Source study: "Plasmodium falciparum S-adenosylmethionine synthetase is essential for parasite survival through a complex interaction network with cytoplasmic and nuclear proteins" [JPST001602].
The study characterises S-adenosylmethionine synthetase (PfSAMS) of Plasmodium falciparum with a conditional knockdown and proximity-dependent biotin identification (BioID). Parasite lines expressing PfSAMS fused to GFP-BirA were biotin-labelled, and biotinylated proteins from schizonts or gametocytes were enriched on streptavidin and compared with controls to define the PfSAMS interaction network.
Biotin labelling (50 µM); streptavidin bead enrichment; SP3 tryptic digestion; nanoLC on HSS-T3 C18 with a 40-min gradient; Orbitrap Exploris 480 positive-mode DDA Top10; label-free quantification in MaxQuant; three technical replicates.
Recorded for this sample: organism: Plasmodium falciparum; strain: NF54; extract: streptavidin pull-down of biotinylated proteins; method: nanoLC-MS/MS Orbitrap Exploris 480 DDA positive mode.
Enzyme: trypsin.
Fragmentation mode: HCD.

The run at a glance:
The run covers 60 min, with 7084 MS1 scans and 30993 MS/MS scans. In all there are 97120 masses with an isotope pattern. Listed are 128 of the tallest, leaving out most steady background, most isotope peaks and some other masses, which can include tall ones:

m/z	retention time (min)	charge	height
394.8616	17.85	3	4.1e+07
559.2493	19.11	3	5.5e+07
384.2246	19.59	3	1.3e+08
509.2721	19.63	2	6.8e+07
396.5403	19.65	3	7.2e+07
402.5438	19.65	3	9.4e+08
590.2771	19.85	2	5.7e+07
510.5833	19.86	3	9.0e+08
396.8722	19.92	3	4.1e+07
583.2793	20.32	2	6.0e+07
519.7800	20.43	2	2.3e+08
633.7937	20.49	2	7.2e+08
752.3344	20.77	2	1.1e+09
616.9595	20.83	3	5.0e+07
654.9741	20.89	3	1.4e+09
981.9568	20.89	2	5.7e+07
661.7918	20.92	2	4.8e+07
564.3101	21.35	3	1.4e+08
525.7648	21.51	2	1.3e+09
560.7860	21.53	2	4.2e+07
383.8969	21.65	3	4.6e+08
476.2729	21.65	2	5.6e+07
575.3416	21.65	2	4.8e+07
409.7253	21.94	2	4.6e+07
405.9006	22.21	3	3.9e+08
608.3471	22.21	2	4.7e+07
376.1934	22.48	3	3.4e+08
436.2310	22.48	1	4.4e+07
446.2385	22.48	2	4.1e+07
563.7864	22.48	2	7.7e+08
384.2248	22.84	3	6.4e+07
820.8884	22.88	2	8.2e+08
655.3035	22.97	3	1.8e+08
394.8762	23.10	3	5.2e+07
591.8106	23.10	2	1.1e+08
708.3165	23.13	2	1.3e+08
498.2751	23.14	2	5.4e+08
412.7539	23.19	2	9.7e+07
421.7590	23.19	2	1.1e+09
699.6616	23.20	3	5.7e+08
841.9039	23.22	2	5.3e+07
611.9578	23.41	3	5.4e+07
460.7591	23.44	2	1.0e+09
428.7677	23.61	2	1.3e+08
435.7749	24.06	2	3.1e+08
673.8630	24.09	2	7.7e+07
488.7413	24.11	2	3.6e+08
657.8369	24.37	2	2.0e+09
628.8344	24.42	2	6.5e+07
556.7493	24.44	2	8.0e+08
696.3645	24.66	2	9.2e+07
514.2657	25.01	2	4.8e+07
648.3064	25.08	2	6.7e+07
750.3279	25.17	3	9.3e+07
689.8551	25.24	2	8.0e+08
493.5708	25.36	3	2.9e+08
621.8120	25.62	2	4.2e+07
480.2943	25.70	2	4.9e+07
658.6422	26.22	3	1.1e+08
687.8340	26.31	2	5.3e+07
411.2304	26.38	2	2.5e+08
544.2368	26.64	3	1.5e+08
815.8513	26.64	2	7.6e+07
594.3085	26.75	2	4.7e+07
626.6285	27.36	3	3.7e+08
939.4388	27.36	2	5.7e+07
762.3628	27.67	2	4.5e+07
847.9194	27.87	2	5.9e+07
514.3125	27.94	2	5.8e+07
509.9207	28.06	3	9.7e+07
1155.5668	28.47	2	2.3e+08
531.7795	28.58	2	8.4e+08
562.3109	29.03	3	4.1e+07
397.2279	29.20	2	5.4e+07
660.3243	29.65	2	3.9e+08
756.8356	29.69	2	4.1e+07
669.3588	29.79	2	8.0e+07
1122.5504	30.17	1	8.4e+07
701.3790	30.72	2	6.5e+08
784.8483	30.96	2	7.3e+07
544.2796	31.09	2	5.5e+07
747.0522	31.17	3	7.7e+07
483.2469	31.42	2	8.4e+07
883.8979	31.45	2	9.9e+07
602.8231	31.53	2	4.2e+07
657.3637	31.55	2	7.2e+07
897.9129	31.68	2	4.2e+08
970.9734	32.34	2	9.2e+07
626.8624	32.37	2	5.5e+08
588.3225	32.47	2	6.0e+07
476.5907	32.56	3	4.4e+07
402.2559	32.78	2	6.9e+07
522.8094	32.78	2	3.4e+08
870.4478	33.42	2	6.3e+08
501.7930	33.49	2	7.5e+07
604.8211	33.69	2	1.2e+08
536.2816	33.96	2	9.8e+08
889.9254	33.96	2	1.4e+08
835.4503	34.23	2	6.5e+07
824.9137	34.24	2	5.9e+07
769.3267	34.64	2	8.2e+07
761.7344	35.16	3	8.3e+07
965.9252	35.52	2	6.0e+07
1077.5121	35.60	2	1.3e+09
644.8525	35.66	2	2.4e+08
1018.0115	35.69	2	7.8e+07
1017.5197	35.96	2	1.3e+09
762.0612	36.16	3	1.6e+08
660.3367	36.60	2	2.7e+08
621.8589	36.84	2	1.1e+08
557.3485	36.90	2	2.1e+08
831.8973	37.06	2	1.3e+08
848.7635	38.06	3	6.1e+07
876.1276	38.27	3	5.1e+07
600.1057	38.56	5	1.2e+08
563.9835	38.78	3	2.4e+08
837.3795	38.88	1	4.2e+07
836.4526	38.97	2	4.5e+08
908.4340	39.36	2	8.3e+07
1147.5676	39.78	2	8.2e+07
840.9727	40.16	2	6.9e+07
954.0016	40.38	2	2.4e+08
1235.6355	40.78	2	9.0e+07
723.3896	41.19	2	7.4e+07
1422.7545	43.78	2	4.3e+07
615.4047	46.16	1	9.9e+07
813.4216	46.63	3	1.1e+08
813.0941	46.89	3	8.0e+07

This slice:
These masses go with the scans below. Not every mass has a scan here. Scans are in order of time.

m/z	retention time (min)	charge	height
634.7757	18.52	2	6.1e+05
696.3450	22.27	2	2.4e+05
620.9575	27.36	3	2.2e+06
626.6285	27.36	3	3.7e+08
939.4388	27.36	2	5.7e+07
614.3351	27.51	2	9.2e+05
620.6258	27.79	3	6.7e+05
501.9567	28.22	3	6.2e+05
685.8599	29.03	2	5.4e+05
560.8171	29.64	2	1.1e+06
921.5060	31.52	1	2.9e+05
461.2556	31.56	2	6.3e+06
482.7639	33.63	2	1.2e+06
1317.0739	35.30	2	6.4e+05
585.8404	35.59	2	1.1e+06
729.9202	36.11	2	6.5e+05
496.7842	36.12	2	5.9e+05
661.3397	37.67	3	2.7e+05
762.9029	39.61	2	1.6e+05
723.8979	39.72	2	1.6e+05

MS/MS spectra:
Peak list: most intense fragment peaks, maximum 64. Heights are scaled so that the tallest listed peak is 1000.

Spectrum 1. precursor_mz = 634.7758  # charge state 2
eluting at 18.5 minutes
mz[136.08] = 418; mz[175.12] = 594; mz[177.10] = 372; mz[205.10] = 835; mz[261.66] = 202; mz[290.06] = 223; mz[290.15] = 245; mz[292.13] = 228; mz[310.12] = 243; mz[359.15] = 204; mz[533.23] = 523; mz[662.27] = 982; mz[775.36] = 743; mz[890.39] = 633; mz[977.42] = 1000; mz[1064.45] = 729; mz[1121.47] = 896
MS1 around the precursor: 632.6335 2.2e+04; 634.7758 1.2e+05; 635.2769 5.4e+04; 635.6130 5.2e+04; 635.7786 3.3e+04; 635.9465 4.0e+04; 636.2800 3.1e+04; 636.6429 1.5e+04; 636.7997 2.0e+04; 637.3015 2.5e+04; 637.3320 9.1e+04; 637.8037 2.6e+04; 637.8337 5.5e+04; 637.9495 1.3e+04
Candidate sequences:
1. FGSSDIENEDR: confident, 99%
Identified fragments: 175.12 y1, 290.15 y2, 533.23 y4, 662.27 y5, 775.36 y6, 890.39 y7, 977.42 y8, 1064.45 y9, 1121.47 y10, 205.10 b2, 292.13 b3, 177.10 a2

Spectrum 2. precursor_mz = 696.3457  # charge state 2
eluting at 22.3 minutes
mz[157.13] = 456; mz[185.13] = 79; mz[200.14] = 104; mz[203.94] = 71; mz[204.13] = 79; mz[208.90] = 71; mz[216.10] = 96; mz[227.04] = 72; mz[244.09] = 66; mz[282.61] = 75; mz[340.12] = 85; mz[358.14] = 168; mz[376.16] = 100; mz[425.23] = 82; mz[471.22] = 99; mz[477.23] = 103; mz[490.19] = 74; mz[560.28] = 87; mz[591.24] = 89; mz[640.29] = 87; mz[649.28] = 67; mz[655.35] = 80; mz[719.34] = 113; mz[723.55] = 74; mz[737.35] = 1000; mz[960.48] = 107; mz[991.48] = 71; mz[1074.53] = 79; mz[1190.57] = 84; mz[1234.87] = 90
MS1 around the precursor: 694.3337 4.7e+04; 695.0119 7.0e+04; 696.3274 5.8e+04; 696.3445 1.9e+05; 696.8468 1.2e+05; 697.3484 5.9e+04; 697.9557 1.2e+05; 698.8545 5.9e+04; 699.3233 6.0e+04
Candidate sequences:
1. AIQDNIPYDNTK: leaning, 75%
Identified fragments: 477.23 y4, 640.29 y5, 737.35 y6, 185.13 b2, 655.35 b6, 719.34 y6-H2O, 157.13 a2, 216.10 int. NT, 244.09 int. QD, 358.14 int. QDN, 471.22 int. IQDN, 490.19 int. PYDN, 591.24 int. PYDNT

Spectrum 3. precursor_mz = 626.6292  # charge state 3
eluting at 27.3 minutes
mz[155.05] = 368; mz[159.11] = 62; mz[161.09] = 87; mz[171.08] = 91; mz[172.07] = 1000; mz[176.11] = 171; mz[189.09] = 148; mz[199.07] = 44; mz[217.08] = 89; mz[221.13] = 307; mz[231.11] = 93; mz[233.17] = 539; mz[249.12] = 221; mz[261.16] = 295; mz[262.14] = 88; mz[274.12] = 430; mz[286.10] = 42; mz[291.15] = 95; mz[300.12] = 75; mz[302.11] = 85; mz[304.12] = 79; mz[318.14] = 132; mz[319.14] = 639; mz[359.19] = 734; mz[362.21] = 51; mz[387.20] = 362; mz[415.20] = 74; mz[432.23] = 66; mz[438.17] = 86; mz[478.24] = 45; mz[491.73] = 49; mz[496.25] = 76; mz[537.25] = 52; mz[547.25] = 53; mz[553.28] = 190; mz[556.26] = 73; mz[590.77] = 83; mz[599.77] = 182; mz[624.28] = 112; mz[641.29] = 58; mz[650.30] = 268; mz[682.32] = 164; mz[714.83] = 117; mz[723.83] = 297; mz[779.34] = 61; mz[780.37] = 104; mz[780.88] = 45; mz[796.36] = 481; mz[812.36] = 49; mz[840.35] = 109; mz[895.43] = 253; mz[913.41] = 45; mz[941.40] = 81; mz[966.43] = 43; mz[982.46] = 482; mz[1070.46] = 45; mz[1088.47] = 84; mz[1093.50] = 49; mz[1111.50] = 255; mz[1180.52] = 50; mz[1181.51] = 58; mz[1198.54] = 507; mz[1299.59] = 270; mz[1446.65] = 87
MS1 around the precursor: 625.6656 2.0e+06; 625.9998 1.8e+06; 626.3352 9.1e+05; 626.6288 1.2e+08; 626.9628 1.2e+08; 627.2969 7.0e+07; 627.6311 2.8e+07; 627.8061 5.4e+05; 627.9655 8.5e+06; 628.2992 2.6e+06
Candidate sequences:
1. GNFLFTSESVNEGHPDK: confident, 99%
Identified fragments: 262.14 y2, 359.19 y3, 496.25 y4, 553.28 y5, 682.32 y6, 796.36 y7, 895.43 y8, 982.46 y9, 491.73 y9²⁺, 1111.50 y10, 556.26 y10²⁺, 1198.54 y11, 599.77 y11²⁺, 1299.59 y12, 650.30 y12²⁺, 1446.65 y13, 723.83 y13²⁺, 780.37 y14²⁺, 172.07 b2, 319.14 b3, 432.23 b4, 478.24 y4-H2O, 779.34 y7-NH3, 1093.50 y10-H2O, 547.25 y10-H2O²⁺, 1180.52 y11-H2O, 1181.51 y11-NH3, 590.77 y11-H2O²⁺, 641.29 y12-H2O²⁺, 714.83 y13-H2O²⁺, 155.05 b2-NH3, 302.11 b3-NH3, 415.20 b4-NH3, 291.15 a3, 161.09 int. TS-CO, 171.08 int. TS-H2O, 189.09 int. TS, 199.07 int. SE-H2O, 217.08 int. SE, 221.13 int. FT-CO, 231.11 int. FT-H2O, 233.17 int. FL-CO, 249.12 int. FT, 261.16 int. FL, 286.10 int. SES-H2O, 304.12 int. SES, 362.21 int. LFT, 438.17 int. NEGH

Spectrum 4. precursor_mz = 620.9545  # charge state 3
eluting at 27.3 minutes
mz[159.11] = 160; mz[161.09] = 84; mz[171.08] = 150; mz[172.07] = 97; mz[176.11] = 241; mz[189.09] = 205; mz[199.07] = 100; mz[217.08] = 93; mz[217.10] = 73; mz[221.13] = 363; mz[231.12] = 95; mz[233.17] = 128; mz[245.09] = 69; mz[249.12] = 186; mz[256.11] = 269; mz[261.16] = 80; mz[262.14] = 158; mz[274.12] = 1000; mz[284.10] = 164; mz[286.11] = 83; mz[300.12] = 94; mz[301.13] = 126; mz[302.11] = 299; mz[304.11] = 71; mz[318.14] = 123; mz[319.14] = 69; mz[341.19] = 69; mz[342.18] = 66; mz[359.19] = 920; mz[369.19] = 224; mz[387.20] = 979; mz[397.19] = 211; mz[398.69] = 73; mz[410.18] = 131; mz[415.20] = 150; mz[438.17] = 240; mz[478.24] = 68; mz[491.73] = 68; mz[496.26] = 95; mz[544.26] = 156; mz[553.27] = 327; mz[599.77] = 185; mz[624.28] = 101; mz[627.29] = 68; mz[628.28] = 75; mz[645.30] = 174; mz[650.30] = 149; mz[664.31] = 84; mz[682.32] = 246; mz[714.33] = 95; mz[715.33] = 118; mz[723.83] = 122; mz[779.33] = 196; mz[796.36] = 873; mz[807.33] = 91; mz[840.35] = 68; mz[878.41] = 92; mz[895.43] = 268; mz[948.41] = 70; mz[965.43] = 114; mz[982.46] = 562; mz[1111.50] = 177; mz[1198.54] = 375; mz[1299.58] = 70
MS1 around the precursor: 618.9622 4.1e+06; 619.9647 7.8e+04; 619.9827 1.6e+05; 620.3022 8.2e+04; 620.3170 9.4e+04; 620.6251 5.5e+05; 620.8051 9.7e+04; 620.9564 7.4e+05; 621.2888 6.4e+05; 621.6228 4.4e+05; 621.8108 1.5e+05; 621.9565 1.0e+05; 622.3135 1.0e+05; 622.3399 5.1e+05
Candidate sequences: no peptide assigned

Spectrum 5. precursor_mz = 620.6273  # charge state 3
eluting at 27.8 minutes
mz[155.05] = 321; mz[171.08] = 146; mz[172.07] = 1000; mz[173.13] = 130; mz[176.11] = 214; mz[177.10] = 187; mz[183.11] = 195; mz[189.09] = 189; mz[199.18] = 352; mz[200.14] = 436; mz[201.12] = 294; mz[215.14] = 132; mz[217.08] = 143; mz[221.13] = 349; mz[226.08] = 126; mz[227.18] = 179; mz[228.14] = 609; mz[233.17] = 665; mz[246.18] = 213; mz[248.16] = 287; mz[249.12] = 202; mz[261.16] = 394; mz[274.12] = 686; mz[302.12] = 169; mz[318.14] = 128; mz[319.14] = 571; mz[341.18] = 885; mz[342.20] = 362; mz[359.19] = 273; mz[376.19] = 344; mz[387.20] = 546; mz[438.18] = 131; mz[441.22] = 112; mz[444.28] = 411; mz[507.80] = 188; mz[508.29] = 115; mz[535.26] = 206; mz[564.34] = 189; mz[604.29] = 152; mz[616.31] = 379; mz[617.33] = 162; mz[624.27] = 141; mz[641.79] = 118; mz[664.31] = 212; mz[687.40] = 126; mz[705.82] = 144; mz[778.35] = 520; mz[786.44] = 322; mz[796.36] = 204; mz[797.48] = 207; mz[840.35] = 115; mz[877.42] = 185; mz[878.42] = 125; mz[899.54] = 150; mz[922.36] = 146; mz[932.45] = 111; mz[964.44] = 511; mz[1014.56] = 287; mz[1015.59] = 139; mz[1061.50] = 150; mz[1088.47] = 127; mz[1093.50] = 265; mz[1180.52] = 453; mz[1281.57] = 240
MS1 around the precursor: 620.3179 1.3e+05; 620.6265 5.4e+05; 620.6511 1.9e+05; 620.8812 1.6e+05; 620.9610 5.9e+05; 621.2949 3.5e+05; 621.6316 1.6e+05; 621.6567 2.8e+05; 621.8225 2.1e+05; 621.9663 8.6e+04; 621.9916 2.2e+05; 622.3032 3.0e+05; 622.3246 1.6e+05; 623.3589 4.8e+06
Candidate sequences: unassigned

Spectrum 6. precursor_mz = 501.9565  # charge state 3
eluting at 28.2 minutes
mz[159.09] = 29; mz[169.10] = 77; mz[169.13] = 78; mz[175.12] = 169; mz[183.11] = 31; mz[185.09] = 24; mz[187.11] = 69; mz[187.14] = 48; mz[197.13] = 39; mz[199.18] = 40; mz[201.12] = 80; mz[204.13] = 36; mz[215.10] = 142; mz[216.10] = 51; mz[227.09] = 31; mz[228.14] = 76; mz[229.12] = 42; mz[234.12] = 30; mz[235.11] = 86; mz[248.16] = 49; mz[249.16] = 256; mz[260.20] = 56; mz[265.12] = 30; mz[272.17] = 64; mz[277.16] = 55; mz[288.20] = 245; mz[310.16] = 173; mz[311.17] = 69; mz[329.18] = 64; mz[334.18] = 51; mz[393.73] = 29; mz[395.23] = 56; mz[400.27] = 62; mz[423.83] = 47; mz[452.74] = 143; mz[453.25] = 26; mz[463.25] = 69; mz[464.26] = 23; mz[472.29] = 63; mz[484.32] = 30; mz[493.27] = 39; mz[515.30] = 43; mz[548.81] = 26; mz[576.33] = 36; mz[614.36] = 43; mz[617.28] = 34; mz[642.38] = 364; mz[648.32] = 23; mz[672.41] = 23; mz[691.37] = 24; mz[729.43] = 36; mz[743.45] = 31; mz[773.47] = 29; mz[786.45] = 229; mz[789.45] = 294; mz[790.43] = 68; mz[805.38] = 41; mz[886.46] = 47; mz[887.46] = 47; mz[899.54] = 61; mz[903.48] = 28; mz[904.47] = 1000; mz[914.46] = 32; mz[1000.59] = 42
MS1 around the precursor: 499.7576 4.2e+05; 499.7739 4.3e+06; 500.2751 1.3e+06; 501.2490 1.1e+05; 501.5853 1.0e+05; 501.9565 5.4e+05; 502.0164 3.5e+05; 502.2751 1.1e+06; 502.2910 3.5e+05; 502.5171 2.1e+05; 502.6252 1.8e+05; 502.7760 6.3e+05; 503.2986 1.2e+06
Candidate sequences:
1. YIINTIGTIDKPR: confident, 99%
Identified fragments: 175.12 y1, 272.17 y2, 400.27 y3, 515.30 y4, 729.43 y6, 786.45 y7, 393.73 y7²⁺, 899.54 y8, 1000.59 y9, 614.36 y11²⁺, 277.16 b2, 548.81 y10-H2O²⁺, 249.16 a2, 311.17 int. INT-H2O, 329.18 int. INT

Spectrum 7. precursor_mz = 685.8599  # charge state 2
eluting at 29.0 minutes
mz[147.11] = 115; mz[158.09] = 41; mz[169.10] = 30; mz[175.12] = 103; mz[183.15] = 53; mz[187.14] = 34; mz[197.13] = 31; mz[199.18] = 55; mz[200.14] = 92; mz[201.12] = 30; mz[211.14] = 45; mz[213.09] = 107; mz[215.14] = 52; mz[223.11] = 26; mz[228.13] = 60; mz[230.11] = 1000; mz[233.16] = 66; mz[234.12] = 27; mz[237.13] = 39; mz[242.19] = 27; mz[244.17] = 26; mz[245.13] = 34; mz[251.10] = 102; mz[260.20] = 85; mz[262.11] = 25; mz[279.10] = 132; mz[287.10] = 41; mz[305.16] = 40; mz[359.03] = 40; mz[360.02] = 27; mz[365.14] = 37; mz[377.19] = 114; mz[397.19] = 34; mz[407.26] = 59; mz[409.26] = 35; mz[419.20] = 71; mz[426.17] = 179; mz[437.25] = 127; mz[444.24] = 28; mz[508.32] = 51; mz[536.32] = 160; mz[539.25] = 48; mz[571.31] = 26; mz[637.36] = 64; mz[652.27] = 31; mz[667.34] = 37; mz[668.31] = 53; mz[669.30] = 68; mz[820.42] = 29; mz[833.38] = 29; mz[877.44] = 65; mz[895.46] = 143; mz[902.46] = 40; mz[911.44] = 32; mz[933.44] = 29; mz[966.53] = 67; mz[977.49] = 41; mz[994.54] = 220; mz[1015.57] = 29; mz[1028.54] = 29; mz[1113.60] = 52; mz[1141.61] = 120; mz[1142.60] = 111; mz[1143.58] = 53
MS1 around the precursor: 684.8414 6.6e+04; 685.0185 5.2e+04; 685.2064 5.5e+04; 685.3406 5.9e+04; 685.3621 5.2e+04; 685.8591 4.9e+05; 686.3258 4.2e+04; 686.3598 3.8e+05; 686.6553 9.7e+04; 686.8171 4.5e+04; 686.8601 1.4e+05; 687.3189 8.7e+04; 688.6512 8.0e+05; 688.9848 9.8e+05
Candidate sequences:
1. SLVHVTNSGVFPN: confident, 99%
Identified fragments: 230.11 y2, 377.19 y3, 201.12 b2, 437.25 b4, 536.32 b5, 637.36 b6, 895.46 b9, 994.54 b10, 1141.61 b11, 571.31 b11²⁺, 213.09 y2-NH3, 820.42 b8-H2O, 877.44 b9-H2O, 977.49 b10-NH3, 409.26 a4, 508.32 a5, 237.13 int. VH, 245.13 int. FP

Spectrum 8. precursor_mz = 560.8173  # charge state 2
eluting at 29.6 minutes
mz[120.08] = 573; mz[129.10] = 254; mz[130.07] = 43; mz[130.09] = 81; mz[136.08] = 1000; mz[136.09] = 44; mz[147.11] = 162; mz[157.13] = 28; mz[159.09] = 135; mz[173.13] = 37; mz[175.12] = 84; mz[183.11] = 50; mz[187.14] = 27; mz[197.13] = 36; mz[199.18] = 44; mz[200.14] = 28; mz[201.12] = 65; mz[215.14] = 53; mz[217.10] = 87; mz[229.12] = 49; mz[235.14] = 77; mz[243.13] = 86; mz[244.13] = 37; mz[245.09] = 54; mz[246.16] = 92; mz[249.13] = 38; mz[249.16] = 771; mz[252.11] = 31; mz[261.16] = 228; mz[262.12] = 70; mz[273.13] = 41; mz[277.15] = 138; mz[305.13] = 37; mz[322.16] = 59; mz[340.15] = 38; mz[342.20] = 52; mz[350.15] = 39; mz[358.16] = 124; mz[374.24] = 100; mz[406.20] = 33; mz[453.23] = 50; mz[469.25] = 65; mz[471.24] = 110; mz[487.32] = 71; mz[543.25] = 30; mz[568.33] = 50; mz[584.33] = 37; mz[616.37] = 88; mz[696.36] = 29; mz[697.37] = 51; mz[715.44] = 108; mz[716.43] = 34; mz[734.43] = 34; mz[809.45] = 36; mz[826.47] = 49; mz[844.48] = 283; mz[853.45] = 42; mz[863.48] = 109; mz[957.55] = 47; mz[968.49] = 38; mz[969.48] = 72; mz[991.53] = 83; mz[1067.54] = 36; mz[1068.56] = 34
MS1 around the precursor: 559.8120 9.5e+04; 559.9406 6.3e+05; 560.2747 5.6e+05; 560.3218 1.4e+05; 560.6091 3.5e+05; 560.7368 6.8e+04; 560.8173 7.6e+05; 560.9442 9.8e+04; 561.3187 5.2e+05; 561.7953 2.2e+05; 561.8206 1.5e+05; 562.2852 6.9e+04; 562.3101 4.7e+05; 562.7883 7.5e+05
Candidate sequences:
1. YIEVELINK: confident, 99%
Identified fragments: 147.11 y1, 261.16 y2, 374.24 y3, 487.32 y4, 616.37 y5, 715.44 y6, 844.48 y7, 957.55 y8, 277.15 b2, 406.20 b3, 129.10 y1-H2O, 130.09 y1-NH3, 244.13 y2-NH3, 826.47 y7-H2O, 249.16 a2, 201.12 int. EV-CO, 215.14 int. IE-CO, 229.12 int. EV, 243.13 int. IE, 340.15 int. EVE-H2O, 342.20 int. IEV, 358.16 int. EVE, 136.08 Y immonium
Further peaks fit a co-eluting peptide: FNWYVDGVEVHNAK/3 at m/z 559.94, with 262.12 b2, 469.25 y4, 697.37 y6, 853.45 y8, 968.49 y9

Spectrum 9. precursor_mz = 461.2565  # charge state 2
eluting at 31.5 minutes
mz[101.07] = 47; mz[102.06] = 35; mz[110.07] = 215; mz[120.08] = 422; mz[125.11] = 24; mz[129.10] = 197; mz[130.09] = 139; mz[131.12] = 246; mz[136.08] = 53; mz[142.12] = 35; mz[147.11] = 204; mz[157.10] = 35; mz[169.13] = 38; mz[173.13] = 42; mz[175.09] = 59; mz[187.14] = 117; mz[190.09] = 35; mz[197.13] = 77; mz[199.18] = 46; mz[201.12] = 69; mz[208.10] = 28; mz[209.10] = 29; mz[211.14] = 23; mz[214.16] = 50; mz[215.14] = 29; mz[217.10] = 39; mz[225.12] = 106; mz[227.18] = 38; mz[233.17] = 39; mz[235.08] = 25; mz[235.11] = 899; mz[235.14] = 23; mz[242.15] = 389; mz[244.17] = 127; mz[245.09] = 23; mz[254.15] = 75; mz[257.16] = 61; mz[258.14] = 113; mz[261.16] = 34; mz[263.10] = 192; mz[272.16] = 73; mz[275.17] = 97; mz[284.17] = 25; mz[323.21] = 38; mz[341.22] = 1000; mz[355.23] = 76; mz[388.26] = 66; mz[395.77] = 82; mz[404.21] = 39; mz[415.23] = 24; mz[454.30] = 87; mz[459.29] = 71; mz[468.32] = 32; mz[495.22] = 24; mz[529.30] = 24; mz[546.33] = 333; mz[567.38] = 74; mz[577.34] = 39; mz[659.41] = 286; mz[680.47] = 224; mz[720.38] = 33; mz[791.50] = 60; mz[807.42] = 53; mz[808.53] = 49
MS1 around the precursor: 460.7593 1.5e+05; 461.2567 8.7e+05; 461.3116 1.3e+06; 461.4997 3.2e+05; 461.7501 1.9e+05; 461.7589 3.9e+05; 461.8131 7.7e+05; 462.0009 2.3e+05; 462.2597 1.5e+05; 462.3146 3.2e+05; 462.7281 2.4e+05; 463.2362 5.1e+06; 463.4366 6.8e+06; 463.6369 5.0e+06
Candidate sequences:
1. DFLSALQK: confident, 99%
Identified fragments: 147.11 y1, 275.17 y2, 388.26 y3, 459.29 y4, 546.33 y5, 659.41 y6, 263.10 b2, 129.10 y1-H2O, 130.09 y1-NH3, 257.16 y2-H2O, 258.14 y2-NH3, 529.30 y5-NH3, 245.09 b2-H2O, 235.11 a2, 254.15 int. LSA-H2O, 272.16 int. LSA, 101.07 Q immonium, 120.08 F immonium
Further peaks fit a co-eluting peptide: IQILLPPK/2 at m/z 461.31, with 242.15 b2, 244.17 y2, 341.22 y3, 355.23 b3, 454.30 y4, 468.32 b4, 680.47 y6, 808.53 y7

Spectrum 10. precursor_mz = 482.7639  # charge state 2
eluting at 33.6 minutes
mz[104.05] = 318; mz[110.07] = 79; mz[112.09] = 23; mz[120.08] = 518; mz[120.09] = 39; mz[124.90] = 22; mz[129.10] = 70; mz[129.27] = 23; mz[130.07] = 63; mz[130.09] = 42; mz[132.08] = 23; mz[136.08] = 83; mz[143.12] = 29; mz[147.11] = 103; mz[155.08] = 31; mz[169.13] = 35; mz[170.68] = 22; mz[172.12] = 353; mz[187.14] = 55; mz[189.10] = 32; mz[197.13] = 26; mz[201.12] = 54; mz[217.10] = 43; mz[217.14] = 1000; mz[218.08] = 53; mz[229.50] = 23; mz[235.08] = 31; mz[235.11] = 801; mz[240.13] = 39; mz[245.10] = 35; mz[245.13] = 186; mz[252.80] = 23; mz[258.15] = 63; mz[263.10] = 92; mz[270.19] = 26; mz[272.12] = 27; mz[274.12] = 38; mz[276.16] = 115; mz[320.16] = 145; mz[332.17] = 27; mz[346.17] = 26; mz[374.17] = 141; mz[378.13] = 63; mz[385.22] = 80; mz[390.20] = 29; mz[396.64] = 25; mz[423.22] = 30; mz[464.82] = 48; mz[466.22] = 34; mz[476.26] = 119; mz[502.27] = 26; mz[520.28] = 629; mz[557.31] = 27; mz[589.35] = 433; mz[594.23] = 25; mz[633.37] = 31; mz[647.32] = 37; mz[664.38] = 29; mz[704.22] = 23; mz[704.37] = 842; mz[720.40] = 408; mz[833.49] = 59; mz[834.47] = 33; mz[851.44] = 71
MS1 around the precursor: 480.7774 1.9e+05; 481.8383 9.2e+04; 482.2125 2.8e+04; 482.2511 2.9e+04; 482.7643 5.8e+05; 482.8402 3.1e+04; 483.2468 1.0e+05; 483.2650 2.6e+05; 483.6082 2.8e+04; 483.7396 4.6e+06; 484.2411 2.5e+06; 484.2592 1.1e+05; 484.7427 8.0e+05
Candidate sequences:
1. MISLPFEK: confident, 99%
Identified fragments: 147.11 y1, 276.16 y2, 423.22 y3, 520.28 y4, 633.37 y5, 720.40 y6, 833.49 y7, 245.13 b2, 332.17 b3, 129.10 y1-H2O, 130.09 y1-NH3, 258.15 y2-H2O, 502.27 y4-H2O, 217.14 a2, 201.12 int. IS, 374.17 int. PFE, 104.05 M immonium, 120.08 F immonium

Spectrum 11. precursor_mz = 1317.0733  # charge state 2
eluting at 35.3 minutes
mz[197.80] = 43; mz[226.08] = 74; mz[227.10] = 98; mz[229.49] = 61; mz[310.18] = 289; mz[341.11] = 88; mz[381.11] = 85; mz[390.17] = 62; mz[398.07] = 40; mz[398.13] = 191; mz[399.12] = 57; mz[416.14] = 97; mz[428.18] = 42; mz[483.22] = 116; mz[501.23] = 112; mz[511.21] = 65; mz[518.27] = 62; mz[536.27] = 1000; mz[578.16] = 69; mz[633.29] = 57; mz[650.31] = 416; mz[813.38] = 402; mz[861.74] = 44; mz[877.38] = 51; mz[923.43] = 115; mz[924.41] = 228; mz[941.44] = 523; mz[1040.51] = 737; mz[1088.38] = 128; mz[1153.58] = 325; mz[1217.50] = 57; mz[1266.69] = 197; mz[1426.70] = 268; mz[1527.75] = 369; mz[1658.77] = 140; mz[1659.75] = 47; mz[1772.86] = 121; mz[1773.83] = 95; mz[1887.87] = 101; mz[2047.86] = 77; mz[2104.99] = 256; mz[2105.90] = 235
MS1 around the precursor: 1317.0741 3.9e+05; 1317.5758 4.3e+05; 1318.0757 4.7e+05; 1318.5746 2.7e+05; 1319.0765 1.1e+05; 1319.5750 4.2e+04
Candidate sequences:
1. ENDGIGC(cam)DNMTC(cam)LIVQYNPEYK: confident, 99%
Identified fragments: 310.18 y2, 536.27 y4, 650.31 y5, 813.38 y6, 941.44 y7, 1040.51 y8, 1153.58 y9, 1266.69 y10, 1426.70 y11, 1527.75 y12, 1658.77 y13, 1772.86 y14, 1887.87 y15, 416.14 b4, 518.27 y4-H2O, 633.29 y5-NH3, 923.43 y7-H2O, 924.41 y7-NH3, 226.08 b2-H2O, 341.11 b3-H2O, 398.13 b4-H2O, 399.12 b4-NH3, 511.21 b5-H2O, 1088.38 b10-H2O, 227.10 int. PE, 390.17 int. PEY

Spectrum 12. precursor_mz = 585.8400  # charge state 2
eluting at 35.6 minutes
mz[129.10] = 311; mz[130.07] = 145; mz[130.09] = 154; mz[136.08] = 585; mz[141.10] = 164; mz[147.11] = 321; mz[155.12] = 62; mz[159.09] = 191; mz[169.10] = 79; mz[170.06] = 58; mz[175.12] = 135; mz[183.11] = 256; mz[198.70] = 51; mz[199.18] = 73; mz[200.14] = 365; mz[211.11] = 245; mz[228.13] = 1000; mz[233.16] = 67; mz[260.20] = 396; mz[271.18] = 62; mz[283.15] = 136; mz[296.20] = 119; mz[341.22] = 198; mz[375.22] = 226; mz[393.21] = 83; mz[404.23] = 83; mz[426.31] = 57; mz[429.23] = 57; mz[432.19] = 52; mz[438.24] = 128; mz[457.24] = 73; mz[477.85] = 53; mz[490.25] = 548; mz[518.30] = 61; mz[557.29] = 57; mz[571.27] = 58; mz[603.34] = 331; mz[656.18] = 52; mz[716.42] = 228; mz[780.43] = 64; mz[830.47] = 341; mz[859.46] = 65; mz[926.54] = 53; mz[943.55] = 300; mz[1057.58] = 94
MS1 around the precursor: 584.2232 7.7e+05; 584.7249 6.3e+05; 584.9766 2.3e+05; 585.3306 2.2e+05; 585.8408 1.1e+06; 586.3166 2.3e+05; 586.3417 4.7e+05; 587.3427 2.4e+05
Candidate sequences:
1. LNLNLLN(deam)DLK: confident, 99%
Identified fragments: 147.11 y1, 260.20 y2, 375.22 y3, 490.25 y4, 603.34 y5, 716.42 y6, 830.47 y7, 943.55 y8, 1057.58 y9, 228.13 b2, 341.22 b3, 129.10 y1-H2O, 130.09 y1-NH3, 211.11 b2-NH3, 438.24 b4-NH3, 200.14 a2

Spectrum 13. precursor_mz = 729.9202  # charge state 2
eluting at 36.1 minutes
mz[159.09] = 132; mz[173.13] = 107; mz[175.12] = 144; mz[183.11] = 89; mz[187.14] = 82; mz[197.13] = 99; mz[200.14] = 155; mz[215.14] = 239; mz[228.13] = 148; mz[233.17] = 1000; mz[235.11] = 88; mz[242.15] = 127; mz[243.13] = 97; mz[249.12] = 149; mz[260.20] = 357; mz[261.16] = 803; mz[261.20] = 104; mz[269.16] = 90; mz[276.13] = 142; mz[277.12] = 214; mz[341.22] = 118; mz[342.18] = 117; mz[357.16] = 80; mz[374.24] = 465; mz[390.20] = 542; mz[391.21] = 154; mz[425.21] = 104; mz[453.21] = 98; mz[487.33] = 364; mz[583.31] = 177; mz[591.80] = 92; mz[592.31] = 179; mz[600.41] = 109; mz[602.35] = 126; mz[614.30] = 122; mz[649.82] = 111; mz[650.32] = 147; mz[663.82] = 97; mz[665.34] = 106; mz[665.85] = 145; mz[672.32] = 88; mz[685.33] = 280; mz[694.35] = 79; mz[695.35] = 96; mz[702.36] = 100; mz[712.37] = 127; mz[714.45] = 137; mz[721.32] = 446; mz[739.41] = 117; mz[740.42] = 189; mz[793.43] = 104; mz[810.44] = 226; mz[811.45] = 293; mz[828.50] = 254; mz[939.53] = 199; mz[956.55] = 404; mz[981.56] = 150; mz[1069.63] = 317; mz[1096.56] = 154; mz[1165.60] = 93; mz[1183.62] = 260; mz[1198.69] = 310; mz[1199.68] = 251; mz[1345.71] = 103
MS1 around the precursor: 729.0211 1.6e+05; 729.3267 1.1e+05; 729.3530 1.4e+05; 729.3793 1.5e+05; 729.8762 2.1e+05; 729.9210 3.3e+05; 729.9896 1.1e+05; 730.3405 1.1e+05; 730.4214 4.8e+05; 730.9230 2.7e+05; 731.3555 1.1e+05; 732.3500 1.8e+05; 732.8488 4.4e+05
Candidate sequences:
1. IFEIQNNIINIK: confident, 99%
Identified fragments: 260.20 y2, 374.24 y3, 487.33 y4, 600.41 y5, 714.45 y6, 828.50 y7, 956.55 y8, 1069.63 y9, 1198.69 y10, 261.16 b2, 390.20 b3, 939.53 y8-NH3, 233.17 a2, 200.14 int. NI-CO, 215.14 int. EI-CO, 228.13 int. NI, 242.15 int. IQ, 243.13 int. EI, 249.12 int. FE-CO, 277.12 int. FE, 341.22 int. NII, 342.18 int. NNI, 357.16 int. QNN

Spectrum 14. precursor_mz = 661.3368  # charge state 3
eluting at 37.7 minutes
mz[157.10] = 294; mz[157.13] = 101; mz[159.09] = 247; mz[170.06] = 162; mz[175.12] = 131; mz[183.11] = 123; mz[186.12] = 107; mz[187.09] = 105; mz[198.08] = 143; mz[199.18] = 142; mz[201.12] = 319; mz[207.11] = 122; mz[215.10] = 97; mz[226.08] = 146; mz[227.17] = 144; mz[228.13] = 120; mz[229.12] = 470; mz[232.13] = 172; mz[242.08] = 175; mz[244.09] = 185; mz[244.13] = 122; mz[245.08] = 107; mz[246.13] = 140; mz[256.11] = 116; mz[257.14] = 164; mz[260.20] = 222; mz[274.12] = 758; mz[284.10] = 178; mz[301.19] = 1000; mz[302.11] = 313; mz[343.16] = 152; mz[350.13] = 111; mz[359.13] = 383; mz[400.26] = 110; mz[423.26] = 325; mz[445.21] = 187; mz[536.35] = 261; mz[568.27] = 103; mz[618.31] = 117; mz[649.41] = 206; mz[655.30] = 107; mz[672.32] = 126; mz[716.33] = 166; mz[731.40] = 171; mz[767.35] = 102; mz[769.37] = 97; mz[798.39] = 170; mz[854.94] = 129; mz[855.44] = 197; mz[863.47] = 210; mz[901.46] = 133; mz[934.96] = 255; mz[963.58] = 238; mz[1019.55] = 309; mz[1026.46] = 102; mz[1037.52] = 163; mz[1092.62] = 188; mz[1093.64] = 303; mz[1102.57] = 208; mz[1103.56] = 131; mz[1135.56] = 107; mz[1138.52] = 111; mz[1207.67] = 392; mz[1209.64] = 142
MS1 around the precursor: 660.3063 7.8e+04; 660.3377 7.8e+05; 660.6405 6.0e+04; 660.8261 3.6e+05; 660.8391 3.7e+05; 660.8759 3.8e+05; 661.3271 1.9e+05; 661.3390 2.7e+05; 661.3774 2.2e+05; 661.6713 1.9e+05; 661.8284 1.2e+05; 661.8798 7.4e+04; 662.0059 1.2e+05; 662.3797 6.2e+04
Candidate sequences:
1. IC(cam)INEHIEEIIEDNLK: confident, 99%
Identified fragments: 260.20 y2, 618.31 y5, 731.40 y6, 1102.57 y9, 798.39 y13²⁺, 854.94 y14²⁺, 934.96 y15²⁺, 274.12 b2, 767.35 b6, 1138.52 b9, 256.11 b2-H2O, 246.13 a2, 855.44 y14²⁺ 13C
Further peaks fit a co-eluting peptide: IDESNLLIYLK/2 at m/z 660.88, with 229.12 b2, 423.26 y3, 536.35 y4, 672.32 b6, 963.58 y8, 1092.62 y9

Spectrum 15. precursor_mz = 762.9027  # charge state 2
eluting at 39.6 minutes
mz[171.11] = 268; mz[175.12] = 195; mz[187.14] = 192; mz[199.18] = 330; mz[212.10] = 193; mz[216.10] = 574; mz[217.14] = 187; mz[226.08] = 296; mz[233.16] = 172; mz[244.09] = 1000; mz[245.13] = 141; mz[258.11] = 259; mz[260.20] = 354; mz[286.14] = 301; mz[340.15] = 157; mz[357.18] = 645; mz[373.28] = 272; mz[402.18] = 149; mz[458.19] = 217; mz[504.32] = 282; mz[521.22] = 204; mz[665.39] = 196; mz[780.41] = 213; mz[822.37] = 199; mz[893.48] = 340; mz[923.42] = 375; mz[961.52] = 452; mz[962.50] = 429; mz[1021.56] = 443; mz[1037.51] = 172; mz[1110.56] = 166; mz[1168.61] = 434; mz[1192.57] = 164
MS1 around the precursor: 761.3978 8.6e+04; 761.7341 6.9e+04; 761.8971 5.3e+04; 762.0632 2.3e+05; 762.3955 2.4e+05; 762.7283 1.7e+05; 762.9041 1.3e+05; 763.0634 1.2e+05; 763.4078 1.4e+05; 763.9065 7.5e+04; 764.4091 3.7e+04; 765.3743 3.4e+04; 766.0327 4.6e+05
Candidate sequences:
1. NELFQLDEYIIK: confident, 99%
Identified fragments: 260.20 y2, 373.28 y3, 665.39 y5, 780.41 y6, 1021.56 y8, 244.09 b2, 357.18 b3, 226.08 b2-H2O, 340.15 b3-NH3, 216.10 a2, 521.22 int. LDEY

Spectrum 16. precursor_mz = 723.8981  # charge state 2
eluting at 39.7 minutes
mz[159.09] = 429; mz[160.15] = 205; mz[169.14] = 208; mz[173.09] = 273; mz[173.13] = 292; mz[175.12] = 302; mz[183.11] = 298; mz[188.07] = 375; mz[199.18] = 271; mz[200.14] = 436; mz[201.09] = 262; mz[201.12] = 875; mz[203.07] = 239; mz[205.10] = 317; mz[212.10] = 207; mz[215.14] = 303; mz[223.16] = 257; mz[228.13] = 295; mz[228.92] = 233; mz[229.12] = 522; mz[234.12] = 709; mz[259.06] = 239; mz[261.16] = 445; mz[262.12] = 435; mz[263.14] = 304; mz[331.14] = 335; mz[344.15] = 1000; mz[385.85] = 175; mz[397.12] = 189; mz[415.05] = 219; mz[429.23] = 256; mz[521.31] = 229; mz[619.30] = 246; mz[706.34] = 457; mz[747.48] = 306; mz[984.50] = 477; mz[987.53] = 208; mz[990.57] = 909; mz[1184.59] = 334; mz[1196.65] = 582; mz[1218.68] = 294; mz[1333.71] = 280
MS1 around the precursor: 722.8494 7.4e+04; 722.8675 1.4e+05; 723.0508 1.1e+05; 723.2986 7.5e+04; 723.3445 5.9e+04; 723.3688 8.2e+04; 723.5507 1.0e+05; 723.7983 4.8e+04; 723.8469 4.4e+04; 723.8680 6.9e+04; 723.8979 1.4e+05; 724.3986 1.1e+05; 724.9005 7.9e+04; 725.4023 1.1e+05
Candidate sequences:
1. LDDINEFNLLLK: fairly confident, 90%
Identified fragments: 747.48 y6, 990.57 y8, 1218.68 y10, 1333.71 y11, 229.12 b2, 344.15 b3, 201.12 a2

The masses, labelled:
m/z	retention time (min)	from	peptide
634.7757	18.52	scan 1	FGSSDIENEDR
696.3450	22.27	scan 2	AIQDNIPYDNTK (uncertain)
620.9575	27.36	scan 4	not assigned
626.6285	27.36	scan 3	GNFLFTSESVNEGHPDK
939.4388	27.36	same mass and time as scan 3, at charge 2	GNFLFTSESVNEGHPDK
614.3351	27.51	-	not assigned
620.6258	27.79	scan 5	not assigned
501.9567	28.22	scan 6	YIINTIGTIDKPR
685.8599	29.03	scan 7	SLVHVTNSGVFPN
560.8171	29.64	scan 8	YIEVELINK
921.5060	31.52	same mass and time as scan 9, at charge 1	DFLSALQK
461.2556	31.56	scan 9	DFLSALQK
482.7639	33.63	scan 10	MISLPFEK
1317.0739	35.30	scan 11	ENDGIGC(cam)DNMTC(cam)LIVQYNPEYK
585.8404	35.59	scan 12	LNLNLLN(deam)DLK
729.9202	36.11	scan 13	IFEIQNNIINIK
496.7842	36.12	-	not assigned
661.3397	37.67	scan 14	IC(cam)INEHIEEIIEDNLK
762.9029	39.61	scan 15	NELFQLDEYIIK
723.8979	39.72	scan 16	LDDINEFNLLLK